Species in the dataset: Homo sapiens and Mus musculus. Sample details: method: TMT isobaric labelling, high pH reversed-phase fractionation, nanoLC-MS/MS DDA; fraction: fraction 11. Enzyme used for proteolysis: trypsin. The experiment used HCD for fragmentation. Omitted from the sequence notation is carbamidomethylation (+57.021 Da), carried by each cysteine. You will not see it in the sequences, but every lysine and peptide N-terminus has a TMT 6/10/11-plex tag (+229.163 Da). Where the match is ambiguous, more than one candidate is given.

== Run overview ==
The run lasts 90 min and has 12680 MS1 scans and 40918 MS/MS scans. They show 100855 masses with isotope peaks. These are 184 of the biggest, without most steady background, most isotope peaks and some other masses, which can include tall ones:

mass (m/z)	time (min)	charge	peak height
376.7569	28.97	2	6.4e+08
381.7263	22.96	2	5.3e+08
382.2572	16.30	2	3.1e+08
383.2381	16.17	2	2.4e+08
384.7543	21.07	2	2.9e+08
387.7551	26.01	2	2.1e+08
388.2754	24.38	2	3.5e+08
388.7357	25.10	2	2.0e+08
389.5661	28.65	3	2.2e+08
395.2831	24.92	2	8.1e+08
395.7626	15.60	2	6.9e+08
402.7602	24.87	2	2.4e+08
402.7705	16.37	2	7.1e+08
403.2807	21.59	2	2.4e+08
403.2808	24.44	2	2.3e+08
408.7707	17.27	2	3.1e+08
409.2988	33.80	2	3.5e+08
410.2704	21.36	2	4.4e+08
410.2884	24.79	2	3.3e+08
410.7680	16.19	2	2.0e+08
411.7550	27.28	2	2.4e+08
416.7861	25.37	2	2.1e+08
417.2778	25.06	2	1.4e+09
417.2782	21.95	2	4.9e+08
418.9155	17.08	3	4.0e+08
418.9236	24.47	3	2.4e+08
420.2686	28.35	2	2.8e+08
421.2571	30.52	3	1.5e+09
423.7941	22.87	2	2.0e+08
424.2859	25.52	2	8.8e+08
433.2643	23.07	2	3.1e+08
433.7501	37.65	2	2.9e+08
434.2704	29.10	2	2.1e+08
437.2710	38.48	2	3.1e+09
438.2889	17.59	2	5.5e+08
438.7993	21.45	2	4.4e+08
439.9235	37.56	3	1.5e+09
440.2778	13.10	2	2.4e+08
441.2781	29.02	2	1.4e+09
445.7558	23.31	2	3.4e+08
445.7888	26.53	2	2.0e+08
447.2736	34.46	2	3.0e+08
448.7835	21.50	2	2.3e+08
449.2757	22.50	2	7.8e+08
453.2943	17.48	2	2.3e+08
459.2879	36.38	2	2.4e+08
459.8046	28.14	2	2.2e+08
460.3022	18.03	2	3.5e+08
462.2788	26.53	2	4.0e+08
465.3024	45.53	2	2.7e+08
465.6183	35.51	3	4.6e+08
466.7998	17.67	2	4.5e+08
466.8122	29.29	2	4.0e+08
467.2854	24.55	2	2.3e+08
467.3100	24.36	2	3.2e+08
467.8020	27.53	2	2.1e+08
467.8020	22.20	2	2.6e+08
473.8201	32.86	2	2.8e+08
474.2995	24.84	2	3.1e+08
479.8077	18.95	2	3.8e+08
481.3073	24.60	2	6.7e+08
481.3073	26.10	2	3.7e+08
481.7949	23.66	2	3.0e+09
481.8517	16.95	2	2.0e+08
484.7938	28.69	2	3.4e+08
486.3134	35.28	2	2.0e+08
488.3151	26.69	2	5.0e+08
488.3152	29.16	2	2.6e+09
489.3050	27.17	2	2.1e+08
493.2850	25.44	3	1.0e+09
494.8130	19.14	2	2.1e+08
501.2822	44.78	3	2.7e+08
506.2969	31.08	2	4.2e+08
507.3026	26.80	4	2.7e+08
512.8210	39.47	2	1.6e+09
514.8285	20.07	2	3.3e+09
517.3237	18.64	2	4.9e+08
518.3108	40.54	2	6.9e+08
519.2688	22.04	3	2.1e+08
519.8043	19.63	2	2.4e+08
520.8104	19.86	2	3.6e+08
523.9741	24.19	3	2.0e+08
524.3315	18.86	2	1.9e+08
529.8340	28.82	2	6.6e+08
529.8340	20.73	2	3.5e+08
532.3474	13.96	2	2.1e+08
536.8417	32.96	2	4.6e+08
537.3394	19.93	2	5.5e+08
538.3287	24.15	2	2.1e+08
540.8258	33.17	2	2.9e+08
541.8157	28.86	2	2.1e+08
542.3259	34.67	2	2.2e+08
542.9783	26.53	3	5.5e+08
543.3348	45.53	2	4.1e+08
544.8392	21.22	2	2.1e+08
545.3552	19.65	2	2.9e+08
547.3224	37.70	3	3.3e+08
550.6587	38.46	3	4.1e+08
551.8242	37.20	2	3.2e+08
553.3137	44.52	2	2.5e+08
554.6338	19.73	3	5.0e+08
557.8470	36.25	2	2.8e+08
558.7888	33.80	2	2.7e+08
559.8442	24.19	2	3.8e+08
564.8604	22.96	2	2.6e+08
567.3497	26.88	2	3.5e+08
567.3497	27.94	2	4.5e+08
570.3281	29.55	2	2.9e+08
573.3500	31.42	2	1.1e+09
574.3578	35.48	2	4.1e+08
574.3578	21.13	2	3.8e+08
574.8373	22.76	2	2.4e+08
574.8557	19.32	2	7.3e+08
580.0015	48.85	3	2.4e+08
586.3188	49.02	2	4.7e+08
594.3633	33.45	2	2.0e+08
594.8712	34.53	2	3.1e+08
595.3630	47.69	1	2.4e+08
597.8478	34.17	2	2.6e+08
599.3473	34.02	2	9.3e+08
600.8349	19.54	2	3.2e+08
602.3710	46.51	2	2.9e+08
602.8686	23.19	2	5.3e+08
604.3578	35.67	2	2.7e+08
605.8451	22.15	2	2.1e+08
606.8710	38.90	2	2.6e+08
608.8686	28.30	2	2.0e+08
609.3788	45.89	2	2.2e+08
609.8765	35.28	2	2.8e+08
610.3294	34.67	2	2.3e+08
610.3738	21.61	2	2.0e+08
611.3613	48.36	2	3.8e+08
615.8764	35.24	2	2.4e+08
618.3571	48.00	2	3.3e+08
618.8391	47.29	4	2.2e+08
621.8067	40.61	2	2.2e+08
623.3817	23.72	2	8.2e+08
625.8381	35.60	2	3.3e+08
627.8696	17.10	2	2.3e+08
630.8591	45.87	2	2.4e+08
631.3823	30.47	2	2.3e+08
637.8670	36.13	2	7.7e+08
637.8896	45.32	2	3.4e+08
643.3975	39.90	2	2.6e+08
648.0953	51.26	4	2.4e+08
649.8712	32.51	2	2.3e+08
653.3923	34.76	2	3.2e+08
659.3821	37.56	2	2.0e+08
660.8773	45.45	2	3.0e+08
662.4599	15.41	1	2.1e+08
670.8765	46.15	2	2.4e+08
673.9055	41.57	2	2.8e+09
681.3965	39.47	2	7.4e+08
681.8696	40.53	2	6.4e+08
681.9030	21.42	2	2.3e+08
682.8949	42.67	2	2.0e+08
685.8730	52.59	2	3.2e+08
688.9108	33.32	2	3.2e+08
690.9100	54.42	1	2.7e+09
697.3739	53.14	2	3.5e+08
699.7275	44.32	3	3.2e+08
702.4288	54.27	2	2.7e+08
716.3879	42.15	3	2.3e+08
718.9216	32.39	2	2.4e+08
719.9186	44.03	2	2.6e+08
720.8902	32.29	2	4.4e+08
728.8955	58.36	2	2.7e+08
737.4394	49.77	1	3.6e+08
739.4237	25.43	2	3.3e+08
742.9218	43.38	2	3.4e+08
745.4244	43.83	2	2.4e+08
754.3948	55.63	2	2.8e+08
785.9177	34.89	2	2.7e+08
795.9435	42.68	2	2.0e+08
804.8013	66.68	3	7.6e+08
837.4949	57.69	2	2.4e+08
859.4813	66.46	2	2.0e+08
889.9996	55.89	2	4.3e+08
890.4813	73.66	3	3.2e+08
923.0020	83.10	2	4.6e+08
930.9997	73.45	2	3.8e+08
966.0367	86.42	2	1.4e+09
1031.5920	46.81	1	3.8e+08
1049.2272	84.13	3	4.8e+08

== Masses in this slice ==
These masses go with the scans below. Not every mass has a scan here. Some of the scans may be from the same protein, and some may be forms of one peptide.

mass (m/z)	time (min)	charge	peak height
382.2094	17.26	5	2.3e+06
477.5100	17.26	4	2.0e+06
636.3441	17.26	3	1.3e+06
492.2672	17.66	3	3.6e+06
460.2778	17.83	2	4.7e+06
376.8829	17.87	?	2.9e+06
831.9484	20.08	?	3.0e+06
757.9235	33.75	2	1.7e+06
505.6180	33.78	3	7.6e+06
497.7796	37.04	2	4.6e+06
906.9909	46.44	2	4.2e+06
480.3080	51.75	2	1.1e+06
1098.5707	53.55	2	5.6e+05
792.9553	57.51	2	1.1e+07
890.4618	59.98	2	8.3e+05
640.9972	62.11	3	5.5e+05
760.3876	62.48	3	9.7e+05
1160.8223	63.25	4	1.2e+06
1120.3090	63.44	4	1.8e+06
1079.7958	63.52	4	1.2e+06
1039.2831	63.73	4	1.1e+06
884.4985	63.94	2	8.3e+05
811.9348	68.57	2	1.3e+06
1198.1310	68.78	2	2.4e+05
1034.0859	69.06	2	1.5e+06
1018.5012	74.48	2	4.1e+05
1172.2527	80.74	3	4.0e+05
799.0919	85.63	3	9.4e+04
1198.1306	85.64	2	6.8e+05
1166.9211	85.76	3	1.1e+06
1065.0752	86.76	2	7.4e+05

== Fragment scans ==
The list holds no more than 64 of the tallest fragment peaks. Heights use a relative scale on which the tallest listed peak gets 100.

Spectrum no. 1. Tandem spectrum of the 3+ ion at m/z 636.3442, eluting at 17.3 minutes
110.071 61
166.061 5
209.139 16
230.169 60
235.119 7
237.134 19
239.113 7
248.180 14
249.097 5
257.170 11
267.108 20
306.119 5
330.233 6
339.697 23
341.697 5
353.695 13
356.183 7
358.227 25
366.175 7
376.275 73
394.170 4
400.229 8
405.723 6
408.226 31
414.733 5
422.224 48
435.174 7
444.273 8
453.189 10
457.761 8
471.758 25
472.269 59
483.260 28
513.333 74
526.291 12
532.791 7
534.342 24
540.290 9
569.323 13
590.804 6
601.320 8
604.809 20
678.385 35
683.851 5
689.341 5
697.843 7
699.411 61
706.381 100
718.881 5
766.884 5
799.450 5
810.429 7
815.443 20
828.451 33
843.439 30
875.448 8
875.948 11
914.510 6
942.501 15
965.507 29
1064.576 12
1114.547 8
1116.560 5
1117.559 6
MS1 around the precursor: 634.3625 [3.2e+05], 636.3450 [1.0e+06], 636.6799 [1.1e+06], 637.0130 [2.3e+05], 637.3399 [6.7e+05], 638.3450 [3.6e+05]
Sequence: QNPHHVHEWHK
Match probability: 99%
Protein: Pre-mRNA-splicing factor SYF1 (Xab2, Q9DCD2)
Ion assignments: 376.275 = y1, 513.333 = y2, 257.170 = y2^2+, 699.411 = y3, 828.451 = y4, 414.733 = y4^2+, 965.507 = y5, 483.260 = y5^2+, 1064.576 = y6, 532.791 = y6^2+, 601.320 = y7^2+, 358.227 = b1, 472.269 = b2, 569.323 = b3, 706.381 = b4, 353.695 = b4^2+, 843.439 = b5, 422.224 = b5^2+, 942.501 = b6, 471.758 = b6^2+, 540.290 = b7^2+, 604.809 = b8^2+, 697.843 = b9^2+, 341.697 = y3-NH3^2+, 405.723 = y4-H2O^2+, 766.884 = y10-NH3^2+, 689.341 = b9-NH3^2+, 330.233 = a1, 444.273 = a2, 678.385 = a4, 815.443 = a5, 914.510 = a6, 209.139 = int. HV-CO, 235.119 = int. PH, 237.134 = int. HV, 239.113 = int. HE-CO, 249.097 = int. HE-H2O, 267.108 = int. HE, 366.175 = int. VHE, 435.174 = int. HEW-H2O, 453.189 = int. HEW, 110.071 = Imm-H, 230.169 = whole tag

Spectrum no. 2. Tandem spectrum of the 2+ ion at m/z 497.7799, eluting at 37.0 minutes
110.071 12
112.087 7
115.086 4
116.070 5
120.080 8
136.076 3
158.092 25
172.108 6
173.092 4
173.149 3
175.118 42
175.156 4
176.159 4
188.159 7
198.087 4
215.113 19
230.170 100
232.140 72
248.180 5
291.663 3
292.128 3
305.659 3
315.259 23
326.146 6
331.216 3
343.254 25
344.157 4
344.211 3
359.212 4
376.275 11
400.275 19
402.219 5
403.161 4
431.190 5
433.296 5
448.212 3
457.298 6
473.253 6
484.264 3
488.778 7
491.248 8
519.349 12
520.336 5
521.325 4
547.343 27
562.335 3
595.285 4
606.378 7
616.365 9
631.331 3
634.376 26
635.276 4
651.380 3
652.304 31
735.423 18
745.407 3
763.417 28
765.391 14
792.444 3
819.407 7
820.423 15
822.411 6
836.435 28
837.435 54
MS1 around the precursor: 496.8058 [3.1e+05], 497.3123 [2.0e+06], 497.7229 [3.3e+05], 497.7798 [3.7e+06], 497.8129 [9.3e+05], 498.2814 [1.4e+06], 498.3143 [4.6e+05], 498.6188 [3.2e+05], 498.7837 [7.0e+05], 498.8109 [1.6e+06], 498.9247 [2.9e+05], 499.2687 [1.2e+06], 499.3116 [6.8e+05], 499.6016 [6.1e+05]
Sequence: IGFSEGR
Match probability: 99%
Protein: F-box/SPRY domain-containing protein 1 (Fbxo45, Q8K3B1)
Ion assignments: 175.118 = y1, 232.140 = y2, 448.212 = y4, 595.285 = y5, 652.304 = y6, 343.254 = b1, 400.275 = b2, 547.343 = b3, 634.376 = b4, 763.417 = b5, 158.092 = y1-NH3, 215.113 = y2-NH3, 344.157 = y3-NH3, 431.190 = y4-NH3, 635.276 = y6-NH3, 616.365 = b4-H2O, 745.407 = b5-H2O, 315.259 = a1, 519.349 = a3, 606.378 = a4, 735.423 = a5, 488.778 = precursor-H2O^2+, 292.128 = int. GFS, 112.087 = Imm-R-NH3, 120.080 = Imm-F, 230.170 = whole tag

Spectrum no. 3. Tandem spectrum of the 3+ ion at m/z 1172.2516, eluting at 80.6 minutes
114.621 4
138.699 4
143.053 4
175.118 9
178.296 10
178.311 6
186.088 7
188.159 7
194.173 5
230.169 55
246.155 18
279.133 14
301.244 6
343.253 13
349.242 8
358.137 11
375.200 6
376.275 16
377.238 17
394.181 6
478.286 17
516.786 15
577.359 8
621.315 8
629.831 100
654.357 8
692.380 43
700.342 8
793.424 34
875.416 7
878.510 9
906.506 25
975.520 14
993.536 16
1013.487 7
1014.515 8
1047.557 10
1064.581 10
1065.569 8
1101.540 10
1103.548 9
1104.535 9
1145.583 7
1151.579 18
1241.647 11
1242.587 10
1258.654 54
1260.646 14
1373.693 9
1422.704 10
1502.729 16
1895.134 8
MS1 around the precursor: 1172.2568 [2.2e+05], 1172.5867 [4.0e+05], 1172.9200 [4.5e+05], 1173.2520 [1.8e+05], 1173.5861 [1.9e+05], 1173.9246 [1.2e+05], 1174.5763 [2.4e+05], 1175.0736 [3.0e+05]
Sequence: FTVDTISAGQGDVM(ox)VFVEDPEGNKEEAR
Match probability: 99%
Protein: Filamin-B (Flnb, Q80X90)
Ion assignments: 175.118 = y1, 246.155 = y2, 375.200 = y3, 516.786 = y7^2+, 1258.654 = y9, 629.831 = y9^2+, 1373.693 = y10, 1502.729 = y11, 377.238 = b1, 478.286 = b2, 577.359 = b3, 692.380 = b4, 793.424 = b5, 906.506 = b6, 993.536 = b7, 1064.581 = b8, 1241.647 = y9-NH3, 621.315 = y9-NH3^2+, 975.520 = b7-H2O, 349.242 = a1, 186.088 = int. GQ, 358.137 = int. GQGD, 394.181 = int. M(ox)VF, 230.169 = whole tag

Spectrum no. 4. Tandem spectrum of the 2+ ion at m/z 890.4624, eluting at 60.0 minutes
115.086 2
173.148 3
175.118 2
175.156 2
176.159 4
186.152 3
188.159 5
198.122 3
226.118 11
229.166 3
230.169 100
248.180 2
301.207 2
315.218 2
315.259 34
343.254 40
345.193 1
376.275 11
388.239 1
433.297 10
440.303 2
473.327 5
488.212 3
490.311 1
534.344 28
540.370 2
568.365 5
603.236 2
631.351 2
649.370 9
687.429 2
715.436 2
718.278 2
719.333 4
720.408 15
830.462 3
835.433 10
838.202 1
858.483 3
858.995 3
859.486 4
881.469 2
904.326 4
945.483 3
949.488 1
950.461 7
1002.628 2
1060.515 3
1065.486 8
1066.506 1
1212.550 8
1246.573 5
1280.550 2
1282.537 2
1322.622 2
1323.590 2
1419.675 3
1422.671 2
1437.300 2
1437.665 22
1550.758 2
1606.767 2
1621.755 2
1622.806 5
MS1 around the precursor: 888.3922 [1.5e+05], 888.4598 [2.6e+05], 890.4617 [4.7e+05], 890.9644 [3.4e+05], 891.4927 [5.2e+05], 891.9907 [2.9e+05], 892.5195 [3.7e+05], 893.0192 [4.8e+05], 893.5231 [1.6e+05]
Sequence: LPQFDDDADTGK
Match probability: 99%
Protein: Zinc finger HIT domain-containing protein 1 (Znhit1, Q8R331)
Ion assignments: 376.275 = y1, 433.297 = y2, 534.344 = y3, 649.370 = y4, 720.408 = y5, 835.433 = y6, 950.461 = y7, 1065.486 = y8, 1212.550 = y9, 1437.665 = y11, 719.333 = y11^2+, 343.254 = b1, 440.303 = b2, 568.365 = b3, 715.436 = b4, 830.462 = b5, 945.483 = b6, 1060.515 = b7, 1246.573 = b9, 1323.590 = y10-NH3, 315.259 = a1, 540.370 = a3, 198.122 = int. PQ-CO, 226.118 = int. PQ, 488.212 = int. PQFD, 603.236 = int. PQFDD, 230.169 = whole tag

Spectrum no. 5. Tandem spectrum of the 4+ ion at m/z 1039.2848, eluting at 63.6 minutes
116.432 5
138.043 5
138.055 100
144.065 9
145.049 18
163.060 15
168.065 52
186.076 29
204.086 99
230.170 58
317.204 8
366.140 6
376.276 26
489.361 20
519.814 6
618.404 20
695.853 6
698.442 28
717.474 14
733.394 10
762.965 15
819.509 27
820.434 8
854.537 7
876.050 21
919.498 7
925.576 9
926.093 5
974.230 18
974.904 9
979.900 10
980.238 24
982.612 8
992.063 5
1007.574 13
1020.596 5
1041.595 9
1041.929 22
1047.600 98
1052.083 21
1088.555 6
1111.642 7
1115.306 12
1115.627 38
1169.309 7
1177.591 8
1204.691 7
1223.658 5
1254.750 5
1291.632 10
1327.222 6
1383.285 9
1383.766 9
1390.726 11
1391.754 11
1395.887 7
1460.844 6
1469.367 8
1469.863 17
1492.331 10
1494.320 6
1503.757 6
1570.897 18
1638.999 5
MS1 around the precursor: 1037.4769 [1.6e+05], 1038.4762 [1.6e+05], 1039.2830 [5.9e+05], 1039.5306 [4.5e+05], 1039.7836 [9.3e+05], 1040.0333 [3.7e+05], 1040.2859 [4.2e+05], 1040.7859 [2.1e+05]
Sequence: SN(HexNAc2Hex5)VSVEENVILEKPSHVELK
Match probability: 90%
Protein: Embigin (Emb, P21995)
Ion assignments: 376.276 = y1, 489.361 = y2, 618.404 = y3, 717.474 = y4, 854.537 = y5, 519.814 = y7^2+, 1395.887 = y8, 698.442 = y8^2+, 762.965 = y9^2+, 819.509 = y10^2+, 876.050 = y11^2+, 925.576 = y12^2+, 982.612 = y13^2+, 1111.642 = y15^2+, 1204.691 = y17^2+, 317.204 = b1, 1088.555 = b8, 1020.596 = y7-H2O, 138.055 = HexNAc fragment, 144.065 = HexNAc fragment, 168.065 = HexNAc-2H2O, 186.076 = HexNAc-H2O, 204.086 = HexNAc, 366.140 = HexHexNAc, 979.900 = Y0^3+, 1047.600 = Y1^3+, 1115.306 = Y2^3+, 1169.309 = Y3^3+, 1469.367 = Y0^2+, 1570.897 = Y1^2+, 230.170 = whole tag, 980.238 = Y0^3+ iso1, 1469.863 = Y0^2+ iso1

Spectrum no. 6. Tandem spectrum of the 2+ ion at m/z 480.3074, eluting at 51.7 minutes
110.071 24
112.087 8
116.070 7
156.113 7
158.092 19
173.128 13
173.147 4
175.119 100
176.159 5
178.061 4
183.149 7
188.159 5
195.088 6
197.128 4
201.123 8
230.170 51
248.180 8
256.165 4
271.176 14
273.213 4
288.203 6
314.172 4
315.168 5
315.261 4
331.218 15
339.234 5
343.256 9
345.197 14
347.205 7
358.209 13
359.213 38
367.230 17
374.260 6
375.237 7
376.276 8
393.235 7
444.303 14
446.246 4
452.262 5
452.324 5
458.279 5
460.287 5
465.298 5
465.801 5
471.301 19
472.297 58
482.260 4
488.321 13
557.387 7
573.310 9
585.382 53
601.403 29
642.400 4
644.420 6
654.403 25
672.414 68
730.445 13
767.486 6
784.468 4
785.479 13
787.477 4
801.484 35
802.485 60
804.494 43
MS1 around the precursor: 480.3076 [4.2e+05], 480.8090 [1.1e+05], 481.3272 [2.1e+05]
Sequence: no reliable match

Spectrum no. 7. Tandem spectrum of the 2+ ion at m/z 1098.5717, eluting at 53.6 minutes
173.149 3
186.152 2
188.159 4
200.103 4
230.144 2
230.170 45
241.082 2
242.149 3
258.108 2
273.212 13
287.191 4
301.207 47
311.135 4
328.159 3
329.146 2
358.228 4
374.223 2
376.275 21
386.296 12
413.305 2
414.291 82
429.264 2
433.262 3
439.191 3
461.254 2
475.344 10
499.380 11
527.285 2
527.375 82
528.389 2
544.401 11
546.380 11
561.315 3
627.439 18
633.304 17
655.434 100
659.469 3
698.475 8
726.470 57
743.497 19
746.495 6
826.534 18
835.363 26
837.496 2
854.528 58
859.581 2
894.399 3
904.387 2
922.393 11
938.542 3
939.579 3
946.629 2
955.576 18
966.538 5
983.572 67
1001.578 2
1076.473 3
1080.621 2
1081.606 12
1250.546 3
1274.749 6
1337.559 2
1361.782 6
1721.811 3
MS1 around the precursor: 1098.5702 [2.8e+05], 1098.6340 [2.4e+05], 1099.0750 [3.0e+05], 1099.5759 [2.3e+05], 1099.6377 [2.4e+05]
Sequence: GSSGDSDSPGSSSLSLAVK
Match probability: 99%
Protein: SH3 and PX domain-containing protein 2A (Sh3pxd2a, O89032)
Ion assignments: 376.275 = y1, 475.344 = y2, 546.380 = y3, 659.469 = y4, 746.495 = y5, 859.581 = y6, 1274.749 = y11, 1361.782 = y12, 287.191 = b1, 374.223 = b2, 461.254 = b3, 633.304 = b5, 835.363 = b7, 922.393 = b8, 1076.473 = b10, 1250.546 = b12, 1337.559 = b13, 1721.811 = b17, 904.387 = b8-H2O, 433.262 = a3, 894.399 = a8, 230.170 = whole tag

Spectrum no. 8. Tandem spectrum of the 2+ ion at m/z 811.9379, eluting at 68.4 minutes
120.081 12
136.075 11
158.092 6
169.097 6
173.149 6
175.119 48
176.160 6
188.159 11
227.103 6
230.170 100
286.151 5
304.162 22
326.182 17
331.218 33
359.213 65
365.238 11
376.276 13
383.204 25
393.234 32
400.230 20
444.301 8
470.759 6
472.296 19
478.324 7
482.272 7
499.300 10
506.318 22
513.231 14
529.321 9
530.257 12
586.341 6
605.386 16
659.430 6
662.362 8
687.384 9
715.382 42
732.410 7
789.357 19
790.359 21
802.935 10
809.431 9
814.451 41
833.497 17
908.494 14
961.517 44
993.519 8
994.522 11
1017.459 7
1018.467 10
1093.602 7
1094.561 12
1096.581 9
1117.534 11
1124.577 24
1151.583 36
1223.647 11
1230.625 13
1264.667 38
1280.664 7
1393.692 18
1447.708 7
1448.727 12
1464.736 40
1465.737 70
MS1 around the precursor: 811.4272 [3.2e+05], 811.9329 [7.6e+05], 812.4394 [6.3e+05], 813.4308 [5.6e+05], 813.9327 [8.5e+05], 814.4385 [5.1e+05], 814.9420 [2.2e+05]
Sequence: ELGGEVFYVGPAR
Match probability: 99%
Protein: Neurocan core protein (Ncan, P55066)
Ion assignments: 175.119 = y1, 400.230 = y4, 499.300 = y5, 662.362 = y6, 809.431 = y7, 908.494 = y8, 1094.561 = y10, 1151.583 = y11, 1264.667 = y12, 359.213 = b1, 472.296 = b2, 529.321 = b3, 586.341 = b4, 715.382 = b5, 814.451 = b6, 961.517 = b7, 1124.577 = b8, 1223.647 = b9, 1280.664 = b10, 158.092 = y1-NH3, 326.182 = y3-NH3, 383.204 = y4-NH3, 482.272 = y5-NH3, 331.218 = a1, 444.301 = a2, 687.384 = a5, 1096.581 = a8, 802.935 = precursor-H2O^2+, 169.097 = int. PA, 120.081 = Imm-F, 136.075 = Imm-Y, 230.170 = whole tag

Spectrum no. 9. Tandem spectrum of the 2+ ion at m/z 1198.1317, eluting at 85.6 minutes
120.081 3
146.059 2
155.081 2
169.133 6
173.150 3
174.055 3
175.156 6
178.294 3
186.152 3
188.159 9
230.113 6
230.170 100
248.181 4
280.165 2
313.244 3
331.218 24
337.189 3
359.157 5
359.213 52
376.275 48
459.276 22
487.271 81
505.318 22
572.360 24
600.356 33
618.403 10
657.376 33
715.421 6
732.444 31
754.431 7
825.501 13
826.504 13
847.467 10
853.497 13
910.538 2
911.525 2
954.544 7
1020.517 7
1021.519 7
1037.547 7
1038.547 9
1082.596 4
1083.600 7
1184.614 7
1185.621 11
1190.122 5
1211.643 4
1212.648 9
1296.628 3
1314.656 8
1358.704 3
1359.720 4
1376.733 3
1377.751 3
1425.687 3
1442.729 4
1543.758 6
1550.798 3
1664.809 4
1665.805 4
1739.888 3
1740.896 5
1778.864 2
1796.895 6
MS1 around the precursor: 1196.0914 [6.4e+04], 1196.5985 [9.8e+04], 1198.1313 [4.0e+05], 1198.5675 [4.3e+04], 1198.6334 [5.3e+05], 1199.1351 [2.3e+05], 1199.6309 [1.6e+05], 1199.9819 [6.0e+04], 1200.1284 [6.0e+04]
Sequence: EQLGPVTQEFW(kyn)DNLEK
Match probability: 90%
Protein: Apolipoprotein A-I (APOA1, P15497, Bos taurus), a common contaminant
Ion assignments: 376.275 = y1, 505.318 = y2, 618.403 = y3, 732.444 = y4, 847.467 = y5, 1037.547 = y6, 1184.614 = y7, 359.213 = b1, 487.271 = b2, 600.356 = b3, 657.376 = b4, 754.431 = b5, 853.497 = b6, 954.544 = b7, 1082.596 = b8, 1211.643 = b9, 1358.704 = b10, 715.421 = y4-NH3, 1020.517 = y6-NH3, 1296.628 = y8-NH3, 1778.864 = y13-NH3, 331.218 = a1, 459.276 = a2, 572.360 = a3, 825.501 = a6, 155.081 = int. GP, 230.113 = int. TQ, 359.157 = int. TQE, 120.081 = Imm-F, 230.170 = whole tag, 826.504 = a6 iso1, 1021.519 = y6-NH3 iso1

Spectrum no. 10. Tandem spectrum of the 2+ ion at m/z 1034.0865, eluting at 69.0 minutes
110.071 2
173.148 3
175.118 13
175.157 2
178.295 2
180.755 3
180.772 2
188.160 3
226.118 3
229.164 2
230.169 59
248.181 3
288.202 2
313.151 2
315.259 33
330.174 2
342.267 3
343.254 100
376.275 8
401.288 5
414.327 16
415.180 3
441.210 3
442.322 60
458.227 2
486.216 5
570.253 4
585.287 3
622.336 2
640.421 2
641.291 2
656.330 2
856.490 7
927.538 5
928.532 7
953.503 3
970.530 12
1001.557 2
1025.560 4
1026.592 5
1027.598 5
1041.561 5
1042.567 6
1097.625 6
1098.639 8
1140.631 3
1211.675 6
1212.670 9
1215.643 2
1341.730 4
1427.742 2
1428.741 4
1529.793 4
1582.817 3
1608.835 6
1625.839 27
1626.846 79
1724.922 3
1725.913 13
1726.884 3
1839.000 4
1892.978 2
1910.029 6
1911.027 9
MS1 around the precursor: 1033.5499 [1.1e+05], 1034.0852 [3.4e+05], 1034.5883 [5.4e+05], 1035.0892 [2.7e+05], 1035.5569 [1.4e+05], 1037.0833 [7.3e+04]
Sequence: LVPTSEAVAPQSQELLR
Match probability: 99%
Protein: HAUS augmin-like complex subunit 5 (Haus5, Q9D786)
Ion assignments: 175.118 = y1, 288.202 = y2, 401.288 = y3, 970.530 = y8, 1041.561 = y9, 1140.631 = y10, 1211.675 = y11, 1427.742 = y13, 1625.839 = y15, 1724.922 = y16, 343.254 = b1, 442.322 = b2, 640.421 = b4, 856.490 = b6, 927.538 = b7, 1026.592 = b8, 1097.625 = b9, 953.503 = y8-NH3, 1608.835 = y15-NH3, 315.259 = a1, 414.327 = a2, 1025.560 = precursor-NH3^2+, 226.118 = int. PQ, 313.151 = int. PQS, 415.180 = int. PTSE, 441.210 = int. PQSQ, 486.216 = int. PTSEA, 570.253 = int. PQSQE, 585.287 = int. PTSEAV, 230.169 = whole tag, 1027.598 = b8 iso1, 1042.567 = y9 iso1, 1212.670 = y11 iso1, 1428.741 = y13 iso1

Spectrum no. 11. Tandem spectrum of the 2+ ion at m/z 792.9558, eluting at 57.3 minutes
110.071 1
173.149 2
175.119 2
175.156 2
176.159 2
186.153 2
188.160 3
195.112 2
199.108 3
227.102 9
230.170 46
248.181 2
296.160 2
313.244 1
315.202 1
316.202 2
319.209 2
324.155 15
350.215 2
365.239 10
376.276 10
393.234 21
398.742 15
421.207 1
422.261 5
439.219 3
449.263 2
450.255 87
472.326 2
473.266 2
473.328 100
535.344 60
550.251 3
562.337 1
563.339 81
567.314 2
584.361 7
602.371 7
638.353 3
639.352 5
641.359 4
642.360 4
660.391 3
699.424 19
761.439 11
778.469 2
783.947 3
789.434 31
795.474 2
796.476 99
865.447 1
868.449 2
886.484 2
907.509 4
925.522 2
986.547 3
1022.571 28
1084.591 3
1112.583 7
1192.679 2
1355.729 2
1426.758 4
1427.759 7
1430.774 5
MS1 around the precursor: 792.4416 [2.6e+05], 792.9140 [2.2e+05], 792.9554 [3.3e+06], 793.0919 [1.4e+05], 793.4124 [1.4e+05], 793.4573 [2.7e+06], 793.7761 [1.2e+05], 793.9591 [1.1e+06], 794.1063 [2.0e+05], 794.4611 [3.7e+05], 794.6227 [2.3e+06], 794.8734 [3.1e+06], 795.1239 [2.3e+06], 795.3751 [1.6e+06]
Sequence: YGIPEPPEPK
Match probability: 99%
Protein: RNA-binding protein 10 (Rbm10, Q99KG3) (or a close relative)
Ion assignments: 376.276 = y1, 473.328 = y2, 602.371 = y3, 699.424 = y4, 796.476 = y5, 398.742 = y5^2+, 925.522 = y6, 1022.571 = y7, 1192.679 = y9, 393.234 = b1, 450.255 = b2, 563.339 = b3, 660.391 = b4, 789.434 = b5, 886.484 = b6, 1112.583 = b8, 584.361 = y3-H2O, 778.469 = y5-H2O, 907.509 = y6-H2O, 365.239 = a1, 422.261 = a2, 535.344 = a3, 761.439 = a5, 1084.591 = a8, 783.947 = precursor-H2O^2+, 195.112 = int. PP, 199.108 = int. PE-CO, 227.102 = int. PE, 324.155 = int. PEP, 421.207 = int. PEPP, 550.251 = int. PEPPE, 230.170 = whole tag

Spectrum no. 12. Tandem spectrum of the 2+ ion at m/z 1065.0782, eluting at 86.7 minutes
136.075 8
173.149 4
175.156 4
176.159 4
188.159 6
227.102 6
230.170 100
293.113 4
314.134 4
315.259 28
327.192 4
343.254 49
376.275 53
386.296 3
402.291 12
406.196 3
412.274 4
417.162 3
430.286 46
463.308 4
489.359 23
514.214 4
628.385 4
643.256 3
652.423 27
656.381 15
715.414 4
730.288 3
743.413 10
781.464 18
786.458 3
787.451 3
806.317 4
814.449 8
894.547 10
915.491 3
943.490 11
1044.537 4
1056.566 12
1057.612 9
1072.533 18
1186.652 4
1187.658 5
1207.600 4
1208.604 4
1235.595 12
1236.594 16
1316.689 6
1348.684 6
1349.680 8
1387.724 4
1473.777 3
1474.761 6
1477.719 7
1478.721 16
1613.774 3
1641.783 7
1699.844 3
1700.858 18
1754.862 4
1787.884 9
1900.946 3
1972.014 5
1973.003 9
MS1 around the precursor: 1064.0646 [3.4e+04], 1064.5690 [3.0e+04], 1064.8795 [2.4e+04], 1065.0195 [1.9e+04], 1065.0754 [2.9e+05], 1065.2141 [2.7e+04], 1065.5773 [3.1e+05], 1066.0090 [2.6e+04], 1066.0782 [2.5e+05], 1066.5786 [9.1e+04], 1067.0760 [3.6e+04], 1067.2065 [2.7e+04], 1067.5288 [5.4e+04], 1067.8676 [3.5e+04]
Sequence: LSPESAEEYIEYLK
Match probability: 99%
Protein: Pre-mRNA-splicing factor SYF1 (Xab2, Q9DCD2)
Ion assignments: 376.275 = y1, 489.359 = y2, 652.423 = y3, 781.464 = y4, 894.547 = y5, 1057.612 = y6, 1186.652 = y7, 1473.777 = y10, 343.254 = b1, 430.286 = b2, 656.381 = b4, 743.413 = b5, 814.449 = b6, 943.490 = b7, 1072.533 = b8, 1235.595 = b9, 1348.684 = b10, 1477.719 = b11, 412.274 = b2-H2O, 315.259 = a1, 402.291 = a2, 628.385 = a4, 715.414 = a5, 786.458 = a6, 915.491 = a7, 1044.537 = a8, 1207.600 = a9, 1056.566 = precursor-NH3^2+, 227.102 = int. PE, 293.113 = int. EY, 314.134 = int. SPE, 406.196 = int. EYI, 417.162 = int. ESAE, 514.214 = int. PESAE, 643.256 = int. PESAEE, 136.075 = Imm-Y, 230.170 = whole tag, 1187.658 = y7 iso1, 1208.604 = a9 iso1, 1236.594 = b9 iso1, 1349.680 = b10 iso1

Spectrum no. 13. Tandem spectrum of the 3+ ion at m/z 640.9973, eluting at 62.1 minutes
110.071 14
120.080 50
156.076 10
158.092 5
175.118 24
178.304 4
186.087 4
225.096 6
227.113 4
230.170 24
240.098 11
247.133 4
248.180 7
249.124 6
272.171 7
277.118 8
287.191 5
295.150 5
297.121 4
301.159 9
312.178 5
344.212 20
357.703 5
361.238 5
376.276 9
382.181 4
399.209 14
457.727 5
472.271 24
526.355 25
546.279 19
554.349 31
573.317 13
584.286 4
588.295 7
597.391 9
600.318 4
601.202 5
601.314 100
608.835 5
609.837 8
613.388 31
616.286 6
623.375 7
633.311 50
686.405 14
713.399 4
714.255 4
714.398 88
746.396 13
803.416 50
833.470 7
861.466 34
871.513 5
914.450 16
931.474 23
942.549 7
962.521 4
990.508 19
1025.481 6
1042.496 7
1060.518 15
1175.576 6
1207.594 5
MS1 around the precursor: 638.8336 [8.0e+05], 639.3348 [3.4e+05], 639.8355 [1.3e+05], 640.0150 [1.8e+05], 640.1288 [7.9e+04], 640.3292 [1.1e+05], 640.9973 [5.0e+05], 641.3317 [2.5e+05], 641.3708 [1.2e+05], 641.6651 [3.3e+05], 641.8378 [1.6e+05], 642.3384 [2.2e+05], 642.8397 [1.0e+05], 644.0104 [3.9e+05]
Sequence: NQELFEQGLSFSHR
Match probability: 99%
Protein: Large ribosomal subunit protein mL44 (Mrpl44, Q9CY73)
Ion assignments: 175.118 = y1, 312.178 = y2, 399.209 = y3, 546.279 = y4, 633.311 = y5, 746.396 = y6, 803.416 = y7, 931.474 = y8, 1060.518 = y9, 1207.594 = y10, 344.212 = b1, 472.271 = b2, 601.314 = b3, 714.398 = b4, 861.466 = b5, 990.508 = b6, 158.092 = y1-NH3, 295.150 = y2-NH3, 382.181 = y3-NH3, 616.286 = y5-NH3, 914.450 = y8-NH3, 457.727 = y8-NH3^2+, 1042.496 = y9-H2O, 584.286 = b3-NH3, 573.317 = a3, 686.405 = a4, 833.470 = a5, 962.521 = a6, 186.087 = int. QG, 225.096 = int. SH, 249.124 = int. FE-CO, 277.118 = int. FE, 110.071 = Imm-H, 120.080 = Imm-F, 230.170 = whole tag

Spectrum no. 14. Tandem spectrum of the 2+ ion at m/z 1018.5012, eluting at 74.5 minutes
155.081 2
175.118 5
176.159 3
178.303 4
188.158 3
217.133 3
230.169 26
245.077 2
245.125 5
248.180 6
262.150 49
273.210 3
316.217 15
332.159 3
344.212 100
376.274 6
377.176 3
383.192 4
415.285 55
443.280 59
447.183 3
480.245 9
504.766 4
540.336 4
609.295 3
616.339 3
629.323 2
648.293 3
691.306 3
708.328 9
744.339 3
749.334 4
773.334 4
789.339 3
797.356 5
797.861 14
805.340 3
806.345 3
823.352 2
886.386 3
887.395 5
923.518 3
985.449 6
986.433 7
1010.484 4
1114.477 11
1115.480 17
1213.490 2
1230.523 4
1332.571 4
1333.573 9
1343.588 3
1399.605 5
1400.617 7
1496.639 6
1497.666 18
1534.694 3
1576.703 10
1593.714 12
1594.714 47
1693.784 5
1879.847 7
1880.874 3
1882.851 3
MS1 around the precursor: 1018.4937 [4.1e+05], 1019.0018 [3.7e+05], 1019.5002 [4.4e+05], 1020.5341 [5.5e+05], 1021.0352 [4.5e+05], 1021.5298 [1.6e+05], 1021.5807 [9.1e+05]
Sequence: NVPPGLDEYNPFSDSR
Match probability: 99%
Protein: Secretory carrier-associated membrane protein 1 (Scamp1, Q8K021)
Ion assignments: 175.118 = y1, 262.150 = y2, 377.176 = y3, 708.328 = y6, 1114.477 = y9, 1399.605 = y12, 1593.714 = y14, 797.356 = y14^2+, 344.212 = b1, 443.280 = b2, 540.336 = b3, 245.125 = y2-NH3, 447.183 = y4-NH3, 691.306 = y6-NH3, 805.340 = y7-NH3, 316.217 = a1, 415.285 = a2, 155.081 = int. PG, 245.077 = int. DE, 332.159 = int. PFS, 383.192 = int. PGLD, 480.245 = int. PPGLD, 230.169 = whole tag, 1400.617 = y12 iso1

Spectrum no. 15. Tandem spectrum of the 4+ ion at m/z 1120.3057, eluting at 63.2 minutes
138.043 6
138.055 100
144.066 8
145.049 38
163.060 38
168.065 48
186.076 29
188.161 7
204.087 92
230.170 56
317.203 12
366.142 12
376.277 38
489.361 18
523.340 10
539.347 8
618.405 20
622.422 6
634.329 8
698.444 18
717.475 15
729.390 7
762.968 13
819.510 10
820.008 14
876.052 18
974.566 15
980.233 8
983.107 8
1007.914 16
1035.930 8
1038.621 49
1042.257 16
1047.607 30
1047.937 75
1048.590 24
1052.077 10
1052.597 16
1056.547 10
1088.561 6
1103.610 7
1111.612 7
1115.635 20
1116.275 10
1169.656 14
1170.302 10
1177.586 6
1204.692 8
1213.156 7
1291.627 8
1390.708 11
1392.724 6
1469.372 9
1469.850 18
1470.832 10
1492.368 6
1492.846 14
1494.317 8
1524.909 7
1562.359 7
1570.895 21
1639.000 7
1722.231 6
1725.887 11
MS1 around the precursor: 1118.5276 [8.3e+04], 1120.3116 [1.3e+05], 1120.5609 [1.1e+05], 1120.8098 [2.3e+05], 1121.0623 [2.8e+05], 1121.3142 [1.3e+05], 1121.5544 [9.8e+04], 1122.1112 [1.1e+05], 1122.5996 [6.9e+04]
Sequence: SN(HexNAc2Hex7)VSVEENVILEKPSHVELK
Match probability: 90%
Protein: Embigin (Emb, P21995)
Ion assignments: 376.277 = y1, 489.361 = y2, 618.405 = y3, 717.475 = y4, 1038.621 = y7, 698.444 = y8^2+, 1524.909 = y9, 762.968 = y9^2+, 819.510 = y10^2+, 876.052 = y11^2+, 1204.692 = y17^2+, 317.203 = b1, 1088.561 = b8, 138.055 = HexNAc fragment, 144.066 = HexNAc fragment, 168.065 = HexNAc-2H2O, 186.076 = HexNAc-H2O, 204.087 = HexNAc, 366.142 = HexHexNAc, 1047.607 = Y1^3+, 1469.372 = Y0^2+, 1570.895 = Y1^2+, 230.170 = whole tag, 820.008 = y10^2+ iso1, 1047.937 = Y1^3+ iso1

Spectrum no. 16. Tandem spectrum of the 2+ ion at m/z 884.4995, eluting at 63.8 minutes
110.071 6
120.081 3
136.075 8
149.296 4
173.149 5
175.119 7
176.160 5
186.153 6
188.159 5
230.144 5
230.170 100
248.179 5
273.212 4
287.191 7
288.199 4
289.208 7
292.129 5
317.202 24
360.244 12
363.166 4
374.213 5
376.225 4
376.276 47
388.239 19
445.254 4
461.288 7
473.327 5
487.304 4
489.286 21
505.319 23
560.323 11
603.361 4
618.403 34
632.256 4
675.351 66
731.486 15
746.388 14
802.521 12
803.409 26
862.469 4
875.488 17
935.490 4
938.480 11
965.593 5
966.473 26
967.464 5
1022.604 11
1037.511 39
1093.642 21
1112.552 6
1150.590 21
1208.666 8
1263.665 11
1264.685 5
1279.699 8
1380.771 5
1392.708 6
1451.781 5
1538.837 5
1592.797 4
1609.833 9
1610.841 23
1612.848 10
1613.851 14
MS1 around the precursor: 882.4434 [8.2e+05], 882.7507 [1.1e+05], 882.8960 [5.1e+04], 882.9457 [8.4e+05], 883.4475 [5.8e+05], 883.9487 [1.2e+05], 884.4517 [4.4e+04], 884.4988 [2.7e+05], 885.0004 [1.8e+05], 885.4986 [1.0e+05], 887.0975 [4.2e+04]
Sequence: SATADAGYAILEK
Match probability: 99%
Protein: RNA-binding protein 10 (Rbm10, Q99KG3)
Ion assignments: 376.276 = y1, 505.319 = y2, 618.403 = y3, 731.486 = y4, 802.521 = y5, 965.593 = y6, 1022.604 = y7, 1093.642 = y8, 1208.666 = y9, 1279.699 = y10, 1451.781 = y12, 317.202 = b1, 388.239 = b2, 489.286 = b3, 560.323 = b4, 675.351 = b5, 746.388 = b6, 803.409 = b7, 966.473 = b8, 1037.511 = b9, 1150.590 = b10, 1263.665 = b11, 1392.708 = b12, 487.304 = y2-H2O, 289.208 = a1, 360.244 = a2, 461.288 = a3, 938.480 = a8, 875.488 = precursor-H2O^2+, 292.129 = int. AGY, 363.166 = int. AGYA, 136.075 = Imm-Y, 230.170 = whole tag

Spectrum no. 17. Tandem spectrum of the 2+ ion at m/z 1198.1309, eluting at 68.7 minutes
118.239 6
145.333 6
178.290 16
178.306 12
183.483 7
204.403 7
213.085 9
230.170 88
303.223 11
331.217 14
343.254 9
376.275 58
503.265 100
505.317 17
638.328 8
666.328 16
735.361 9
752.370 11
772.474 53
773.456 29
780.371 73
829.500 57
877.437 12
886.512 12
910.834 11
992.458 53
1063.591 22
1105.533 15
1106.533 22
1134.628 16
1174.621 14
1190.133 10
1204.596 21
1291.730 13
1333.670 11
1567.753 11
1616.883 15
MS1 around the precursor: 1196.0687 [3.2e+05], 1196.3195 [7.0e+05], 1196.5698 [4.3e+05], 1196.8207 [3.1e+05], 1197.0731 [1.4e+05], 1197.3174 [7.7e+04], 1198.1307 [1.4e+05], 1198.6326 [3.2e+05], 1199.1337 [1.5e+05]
Sequence: TGDYNPDLVQAYGPGLEK
Match probability: 99%
Protein: Filamin-B (Flnb, Q80X90)
Ion assignments: 376.275 = y1, 505.317 = y2, 772.474 = y5, 829.500 = y6, 1063.591 = y8, 331.217 = b1, 503.265 = b3, 666.328 = b4, 780.371 = b5, 992.458 = b7, 1105.533 = b8, 1204.596 = b9, 1174.621 = y9-NH3, 303.223 = a1, 213.085 = int. PD, 230.170 = whole tag

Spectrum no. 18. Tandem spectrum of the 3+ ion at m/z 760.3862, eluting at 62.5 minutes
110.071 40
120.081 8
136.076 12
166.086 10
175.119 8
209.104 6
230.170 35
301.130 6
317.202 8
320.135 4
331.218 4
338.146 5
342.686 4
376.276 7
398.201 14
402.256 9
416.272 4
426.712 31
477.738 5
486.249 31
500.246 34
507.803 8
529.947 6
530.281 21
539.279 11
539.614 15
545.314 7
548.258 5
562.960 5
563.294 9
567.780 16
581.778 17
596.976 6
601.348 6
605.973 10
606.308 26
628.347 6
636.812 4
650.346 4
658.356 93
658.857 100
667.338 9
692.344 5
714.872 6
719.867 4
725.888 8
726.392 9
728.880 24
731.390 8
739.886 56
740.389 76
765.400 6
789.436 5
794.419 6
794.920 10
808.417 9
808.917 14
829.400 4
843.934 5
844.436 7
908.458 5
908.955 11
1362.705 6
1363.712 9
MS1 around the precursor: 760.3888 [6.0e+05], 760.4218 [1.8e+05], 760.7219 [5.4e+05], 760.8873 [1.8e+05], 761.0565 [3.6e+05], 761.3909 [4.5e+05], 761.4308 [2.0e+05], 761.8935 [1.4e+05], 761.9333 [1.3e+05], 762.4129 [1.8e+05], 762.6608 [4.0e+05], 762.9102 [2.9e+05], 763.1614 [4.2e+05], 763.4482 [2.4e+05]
Sequence: SEKPNWDYHAEVQAF
Match probability: 99%
Protein: Large ribosomal subunit protein mL44 (Mrpl44, Q9CY73)
Ion assignments: 166.086 = y1, 317.202 = b1, 402.256 = b3^2+, 507.803 = b5^2+, 658.356 = b7^2+, 739.886 = b8^2+, 808.417 = b9^2+, 843.934 = b10^2+, 908.458 = b11^2+, 320.135 = int. HAE-H2O, 338.146 = int. HAE, 110.071 = Imm-H, 120.081 = Imm-F, 136.076 = Imm-Y, 230.170 = whole tag, 658.857 = b7^2+ iso1, 740.389 = b8^2+ iso1, 808.917 = b9^2+ iso1, 844.436 = b10^2+ iso1, 908.955 = b11^2+ iso1

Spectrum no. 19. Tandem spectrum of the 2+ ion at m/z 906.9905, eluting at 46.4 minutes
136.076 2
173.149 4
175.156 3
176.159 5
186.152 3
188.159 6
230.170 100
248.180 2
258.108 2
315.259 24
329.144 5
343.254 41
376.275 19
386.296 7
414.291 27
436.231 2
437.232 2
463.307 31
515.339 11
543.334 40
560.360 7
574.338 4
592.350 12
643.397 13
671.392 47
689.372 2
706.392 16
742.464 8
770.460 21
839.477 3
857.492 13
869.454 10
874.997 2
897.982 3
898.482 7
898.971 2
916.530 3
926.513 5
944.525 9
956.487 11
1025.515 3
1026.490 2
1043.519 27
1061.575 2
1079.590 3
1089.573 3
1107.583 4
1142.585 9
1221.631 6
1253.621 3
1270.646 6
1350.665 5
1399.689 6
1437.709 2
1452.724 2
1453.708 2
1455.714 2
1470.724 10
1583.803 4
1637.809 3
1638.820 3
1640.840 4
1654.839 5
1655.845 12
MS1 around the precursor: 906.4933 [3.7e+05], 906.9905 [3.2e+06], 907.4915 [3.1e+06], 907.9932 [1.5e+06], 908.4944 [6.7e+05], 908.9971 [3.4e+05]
Sequence: LAEQVSSYNESK
Match probability: 99%
Protein: GPALPP motifs-containing protein 1 (Gpalpp1, Q69ZC8)
Ion assignments: 376.275 = y1, 463.307 = y2, 592.350 = y3, 706.392 = y4, 869.454 = y5, 956.487 = y6, 1043.519 = y7, 1142.585 = y8, 1270.646 = y9, 1399.689 = y10, 1470.724 = y11, 343.254 = b1, 414.291 = b2, 543.334 = b3, 671.392 = b4, 770.460 = b5, 857.492 = b6, 944.525 = b7, 1107.583 = b8, 1221.631 = b9, 1350.665 = b10, 1437.709 = b11, 574.338 = y3-H2O, 689.372 = y4-NH3, 1025.515 = y7-H2O, 1026.490 = y7-NH3, 1253.621 = y9-NH3, 1452.724 = y11-H2O, 1453.708 = y11-NH3, 839.477 = b6-H2O, 926.513 = b7-H2O, 1089.573 = b8-H2O, 315.259 = a1, 386.296 = a2, 515.339 = a3, 643.397 = a4, 742.464 = a5, 916.530 = a7, 1079.590 = a8, 897.982 = precursor-H2O^2+, 898.482 = precursor-NH3^2+, 258.108 = int. EQ, 329.144 = int. AEQ, 136.076 = Imm-Y, 230.170 = whole tag

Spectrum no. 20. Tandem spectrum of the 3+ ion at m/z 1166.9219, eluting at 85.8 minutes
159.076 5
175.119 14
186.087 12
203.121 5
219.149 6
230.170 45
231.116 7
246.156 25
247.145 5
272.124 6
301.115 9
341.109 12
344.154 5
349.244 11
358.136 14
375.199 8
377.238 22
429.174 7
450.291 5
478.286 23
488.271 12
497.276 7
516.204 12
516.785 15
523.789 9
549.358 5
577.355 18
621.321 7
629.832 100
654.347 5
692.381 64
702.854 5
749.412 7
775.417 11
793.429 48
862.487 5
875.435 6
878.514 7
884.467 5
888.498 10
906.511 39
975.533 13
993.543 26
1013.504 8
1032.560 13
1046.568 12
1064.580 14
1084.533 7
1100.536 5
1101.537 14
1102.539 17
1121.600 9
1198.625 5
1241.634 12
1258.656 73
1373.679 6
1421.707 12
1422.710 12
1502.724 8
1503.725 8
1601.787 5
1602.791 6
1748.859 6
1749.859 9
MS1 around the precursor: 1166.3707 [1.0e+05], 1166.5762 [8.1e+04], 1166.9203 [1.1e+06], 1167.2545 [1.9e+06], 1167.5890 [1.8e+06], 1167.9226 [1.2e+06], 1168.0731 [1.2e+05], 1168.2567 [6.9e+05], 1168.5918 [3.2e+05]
Compared with scan 3, the neutral mass is about 15.99 Da lighter. Recurring here: scan 3's y1, y2, y3, y7^2+, y9, y9^2+, y10 and y11.
Sequence: FTVDTISAGQGDVMVFVEDPEGNKEEAR
Match probability: 99%
Protein: Filamin-B (Flnb, Q80X90)
Ion assignments: 175.119 = y1, 246.156 = y2, 375.199 = y3, 975.533 = y6, 488.271 = y6^2+, 1032.560 = y7, 516.785 = y7^2+, 1258.656 = y9, 629.832 = y9^2+, 1373.679 = y10, 1502.724 = y11, 1601.787 = y12, 1748.859 = y13, 377.238 = b1, 478.286 = b2, 577.355 = b3, 692.381 = b4, 793.429 = b5, 906.511 = b6, 993.543 = b7, 1064.580 = b8, 1121.600 = b9, 1421.707 = b12, 1241.634 = y9-NH3, 621.321 = y9-NH3^2+, 775.417 = b5-H2O, 888.498 = b6-H2O, 1046.568 = b8-H2O, 349.244 = a1, 450.291 = a2, 549.358 = a3, 878.514 = a6, 159.076 = int. SA, 186.087 = int. GQ, 203.121 = int. VM-CO, 219.149 = int. VF-CO, 231.116 = int. VM, 247.145 = int. VF, 272.124 = int. GDV, 301.115 = int. QGD, 344.154 = int. SAGQ, 358.136 = int. GQGD, 884.467 = int. PEGNKE, 230.170 = whole tag, 1422.710 = b12 iso1, 1503.725 = y11 iso1, 1602.791 = y12 iso1, 1749.859 = y13 iso1

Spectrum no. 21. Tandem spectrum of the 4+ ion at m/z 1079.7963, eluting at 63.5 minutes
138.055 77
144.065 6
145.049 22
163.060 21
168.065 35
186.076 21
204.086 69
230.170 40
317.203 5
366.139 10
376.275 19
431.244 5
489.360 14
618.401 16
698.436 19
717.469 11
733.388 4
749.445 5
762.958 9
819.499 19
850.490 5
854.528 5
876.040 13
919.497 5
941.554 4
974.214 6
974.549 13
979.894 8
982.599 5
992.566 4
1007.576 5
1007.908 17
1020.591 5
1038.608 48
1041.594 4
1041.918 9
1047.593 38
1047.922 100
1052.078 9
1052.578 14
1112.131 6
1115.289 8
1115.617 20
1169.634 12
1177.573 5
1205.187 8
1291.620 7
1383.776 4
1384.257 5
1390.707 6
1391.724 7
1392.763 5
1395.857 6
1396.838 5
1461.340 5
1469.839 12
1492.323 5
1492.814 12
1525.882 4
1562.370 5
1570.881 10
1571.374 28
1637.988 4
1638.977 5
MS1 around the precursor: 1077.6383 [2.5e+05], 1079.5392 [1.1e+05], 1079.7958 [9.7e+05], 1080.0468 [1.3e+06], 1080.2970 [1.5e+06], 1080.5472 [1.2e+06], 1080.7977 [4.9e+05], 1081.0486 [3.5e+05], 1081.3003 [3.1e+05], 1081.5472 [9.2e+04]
Sequence: SN(HexNAc2Hex6)VSVEENVILEKPSHVELK
Match probability: 90%
Protein: Embigin (Emb, P21995)
Ion assignments: 376.275 = y1, 489.360 = y2, 618.401 = y3, 717.469 = y4, 854.528 = y5, 941.554 = y6, 1038.608 = y7, 1395.857 = y8, 698.436 = y8^2+, 762.958 = y9^2+, 1637.988 = y10, 819.499 = y10^2+, 876.040 = y11^2+, 982.599 = y13^2+, 317.203 = b1, 431.244 = b2, 1020.591 = y7-H2O, 138.055 = HexNAc fragment, 144.065 = HexNAc fragment, 168.065 = HexNAc-2H2O, 186.076 = HexNAc-H2O, 204.086 = HexNAc, 366.139 = HexHexNAc, 979.894 = Y0^3+, 1047.593 = Y1^3+, 1115.289 = Y2^3+, 1570.881 = Y1^2+, 230.170 = whole tag, 1047.922 = Y1^3+ iso1, 1115.617 = Y2^3+ iso1, 1571.374 = Y1^2+ iso1

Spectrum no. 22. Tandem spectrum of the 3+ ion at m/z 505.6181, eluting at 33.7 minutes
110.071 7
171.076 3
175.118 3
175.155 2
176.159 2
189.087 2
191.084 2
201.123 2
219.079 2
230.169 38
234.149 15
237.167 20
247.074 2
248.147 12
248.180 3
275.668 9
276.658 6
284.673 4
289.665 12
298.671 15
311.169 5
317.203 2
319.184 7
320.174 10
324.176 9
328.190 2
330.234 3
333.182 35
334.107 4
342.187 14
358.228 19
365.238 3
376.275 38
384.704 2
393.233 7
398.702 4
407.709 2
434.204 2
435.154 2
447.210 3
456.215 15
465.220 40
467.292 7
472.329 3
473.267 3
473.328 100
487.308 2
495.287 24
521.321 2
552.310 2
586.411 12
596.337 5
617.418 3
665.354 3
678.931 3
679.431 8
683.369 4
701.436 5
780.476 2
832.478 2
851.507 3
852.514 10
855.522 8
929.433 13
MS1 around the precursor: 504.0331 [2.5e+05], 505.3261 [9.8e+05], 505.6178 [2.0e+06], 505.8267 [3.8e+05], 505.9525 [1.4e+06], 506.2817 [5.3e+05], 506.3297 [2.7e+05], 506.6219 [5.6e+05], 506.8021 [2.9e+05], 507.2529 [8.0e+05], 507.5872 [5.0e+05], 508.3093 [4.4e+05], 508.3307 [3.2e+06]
Sequence: QHTSMDLPK
Match probability: 99%
Protein: RNA-binding protein 10 (Rbm10, Q99KG3)
Ion assignments: 376.275 = y1, 473.328 = y2, 237.167 = y2^2+, 586.411 = y3, 701.436 = y4, 832.478 = y5, 358.228 = b1, 495.287 = b2, 248.147 = b2^2+, 596.337 = b3, 298.671 = b3^2+, 683.369 = b4, 342.187 = b4^2+, 407.709 = b5^2+, 929.433 = b6, 465.220 = b6^2+, 289.665 = b3-H2O^2+, 665.354 = b4-H2O, 333.182 = b4-H2O^2+, 398.702 = b5-H2O^2+, 456.215 = b6-H2O^2+, 330.234 = a1, 467.292 = a2, 171.076 = int. TS-H2O, 189.087 = int. TS, 191.084 = int. SM-CO, 219.079 = int. SM, 247.074 = int. MD, 334.107 = int. SMD, 435.154 = int. TSMD, 110.071 = Imm-H, 230.169 = whole tag

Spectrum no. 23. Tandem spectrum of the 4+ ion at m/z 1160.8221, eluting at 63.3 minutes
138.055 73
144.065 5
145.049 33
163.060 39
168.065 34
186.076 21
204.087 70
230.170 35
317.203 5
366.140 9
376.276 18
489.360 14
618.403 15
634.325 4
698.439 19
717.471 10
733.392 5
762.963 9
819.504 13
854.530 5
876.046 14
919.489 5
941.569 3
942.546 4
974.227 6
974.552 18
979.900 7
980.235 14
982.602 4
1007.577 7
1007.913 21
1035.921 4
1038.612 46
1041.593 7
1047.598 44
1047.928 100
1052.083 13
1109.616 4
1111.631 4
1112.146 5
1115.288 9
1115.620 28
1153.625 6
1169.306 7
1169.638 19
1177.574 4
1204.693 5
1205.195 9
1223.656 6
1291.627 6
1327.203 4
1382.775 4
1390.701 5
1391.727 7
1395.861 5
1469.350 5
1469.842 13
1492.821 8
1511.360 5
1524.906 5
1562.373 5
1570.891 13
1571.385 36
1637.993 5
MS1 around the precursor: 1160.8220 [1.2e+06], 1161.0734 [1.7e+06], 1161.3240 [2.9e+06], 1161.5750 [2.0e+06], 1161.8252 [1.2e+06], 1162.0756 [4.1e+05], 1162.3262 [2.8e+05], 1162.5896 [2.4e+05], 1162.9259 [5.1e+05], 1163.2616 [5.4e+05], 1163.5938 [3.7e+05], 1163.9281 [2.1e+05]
Sequence: SN(HexNAc2Hex8)VSVEENVILEKPSHVELK
Match probability: 90%
Protein: Embigin (Emb, P21995)
Ion assignments: 376.276 = y1, 489.360 = y2, 618.403 = y3, 717.471 = y4, 854.530 = y5, 941.569 = y6, 1038.612 = y7, 1395.861 = y8, 698.439 = y8^2+, 1524.906 = y9, 762.963 = y9^2+, 1637.993 = y10, 819.504 = y10^2+, 876.046 = y11^2+, 982.602 = y13^2+, 1204.693 = y17^2+, 317.203 = b1, 138.055 = HexNAc fragment, 144.065 = HexNAc fragment, 168.065 = HexNAc-2H2O, 186.076 = HexNAc-H2O, 204.087 = HexNAc, 366.140 = HexHexNAc, 979.900 = Y0^3+, 1047.598 = Y1^3+, 1115.288 = Y2^3+, 1169.306 = Y3^3+, 1469.350 = Y0^2+, 1570.891 = Y1^2+, 230.170 = whole tag, 980.235 = Y0^3+ iso1, 1047.928 = Y1^3+ iso1, 1115.620 = Y2^3+ iso1, 1169.638 = Y3^3+ iso1, 1205.195 = y17^2+ iso1, 1469.842 = Y0^2+ iso1, 1571.385 = Y1^2+ iso1

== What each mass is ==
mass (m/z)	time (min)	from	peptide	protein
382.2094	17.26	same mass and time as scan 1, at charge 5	QNPHHVHEWHK	Xab2
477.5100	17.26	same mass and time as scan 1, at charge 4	QNPHHVHEWHK	Xab2
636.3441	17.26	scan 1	QNPHHVHEWHK	Xab2
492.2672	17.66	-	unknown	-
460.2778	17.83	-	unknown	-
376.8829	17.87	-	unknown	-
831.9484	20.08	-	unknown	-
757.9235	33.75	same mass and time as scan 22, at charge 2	QHTSMDLPK	Rbm10
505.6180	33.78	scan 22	QHTSMDLPK	Rbm10
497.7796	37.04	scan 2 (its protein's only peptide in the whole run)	IGFSEGR	Fbxo45 (rests on one peptide)
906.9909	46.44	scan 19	LAEQVSSYNESK	Gpalpp1
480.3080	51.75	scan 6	unknown	-
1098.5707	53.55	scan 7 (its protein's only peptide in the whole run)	GSSGDSDSPGSSSLSLAVK	Sh3pxd2a (rests on one peptide)
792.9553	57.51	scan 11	YGIPEPPEPK	Rbm10 (or a close relative)
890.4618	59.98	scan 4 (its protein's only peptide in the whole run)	LPQFDDDADTGK	Znhit1 (rests on one peptide)
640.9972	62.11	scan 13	NQELFEQGLSFSHR	Mrpl44
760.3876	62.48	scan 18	SEKPNWDYHAEVQAF	Mrpl44
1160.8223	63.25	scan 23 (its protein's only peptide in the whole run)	SN(HexNAc2Hex8)VSVEENVILEKPSHVELK	Emb (rests on one peptide)
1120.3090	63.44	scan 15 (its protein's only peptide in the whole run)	SN(HexNAc2Hex7)VSVEENVILEKPSHVELK	Emb (rests on one peptide)
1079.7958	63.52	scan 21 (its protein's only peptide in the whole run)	SN(HexNAc2Hex6)VSVEENVILEKPSHVELK	Emb (rests on one peptide)
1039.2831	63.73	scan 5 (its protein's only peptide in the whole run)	SN(HexNAc2Hex5)VSVEENVILEKPSHVELK	Emb (rests on one peptide)
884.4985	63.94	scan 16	SATADAGYAILEK	Rbm10
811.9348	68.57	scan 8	ELGGEVFYVGPAR	Ncan
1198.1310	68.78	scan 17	TGDYNPDLVQAYGPGLEK	Flnb
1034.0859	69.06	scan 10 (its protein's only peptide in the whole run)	LVPTSEAVAPQSQELLR	Haus5 (rests on one peptide)
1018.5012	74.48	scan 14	NVPPGLDEYNPFSDSR	Scamp1
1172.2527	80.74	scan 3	FTVDTISAGQGDVM(ox)VFVEDPEGNKEEAR	Flnb
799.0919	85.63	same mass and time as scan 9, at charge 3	EQLGPVTQEFW(kyn)DNLEK	APOA1 of Bos taurus, a contaminant
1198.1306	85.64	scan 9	EQLGPVTQEFW(kyn)DNLEK	APOA1 of Bos taurus, a contaminant
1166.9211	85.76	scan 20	FTVDTISAGQGDVMVFVEDPEGNKEEAR	Flnb
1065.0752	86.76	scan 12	LSPESAEEYIEYLK	Xab2

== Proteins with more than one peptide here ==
- Scans 1 and 12: 2 peptides of Pre-mRNA-splicing factor SYF1 (Xab2, Q9DCD2). These scans cover residues 175-188 and 352-362 of its 855 residues.
- Scans 3, 17 and 20: 2 peptides of Filamin-B (Flnb, Q80X90). These scans cover residues 277-304 and 640-657 of its 2602 residues.
- Scans 11, 16 and 22: 3 peptides of RNA-binding protein 10 (Rbm10, Q99KG3). These scans cover residues 687-699, 707-715 and 825-834 of its 930 residues. 1 of the peptides could also come from a close relative.
- Scans 13 and 18: 2 peptides of Large ribosomal subunit protein mL44 (Mrpl44, Q9CY73). These scans cover residues 61-75 and 122-135 of its 333 residues.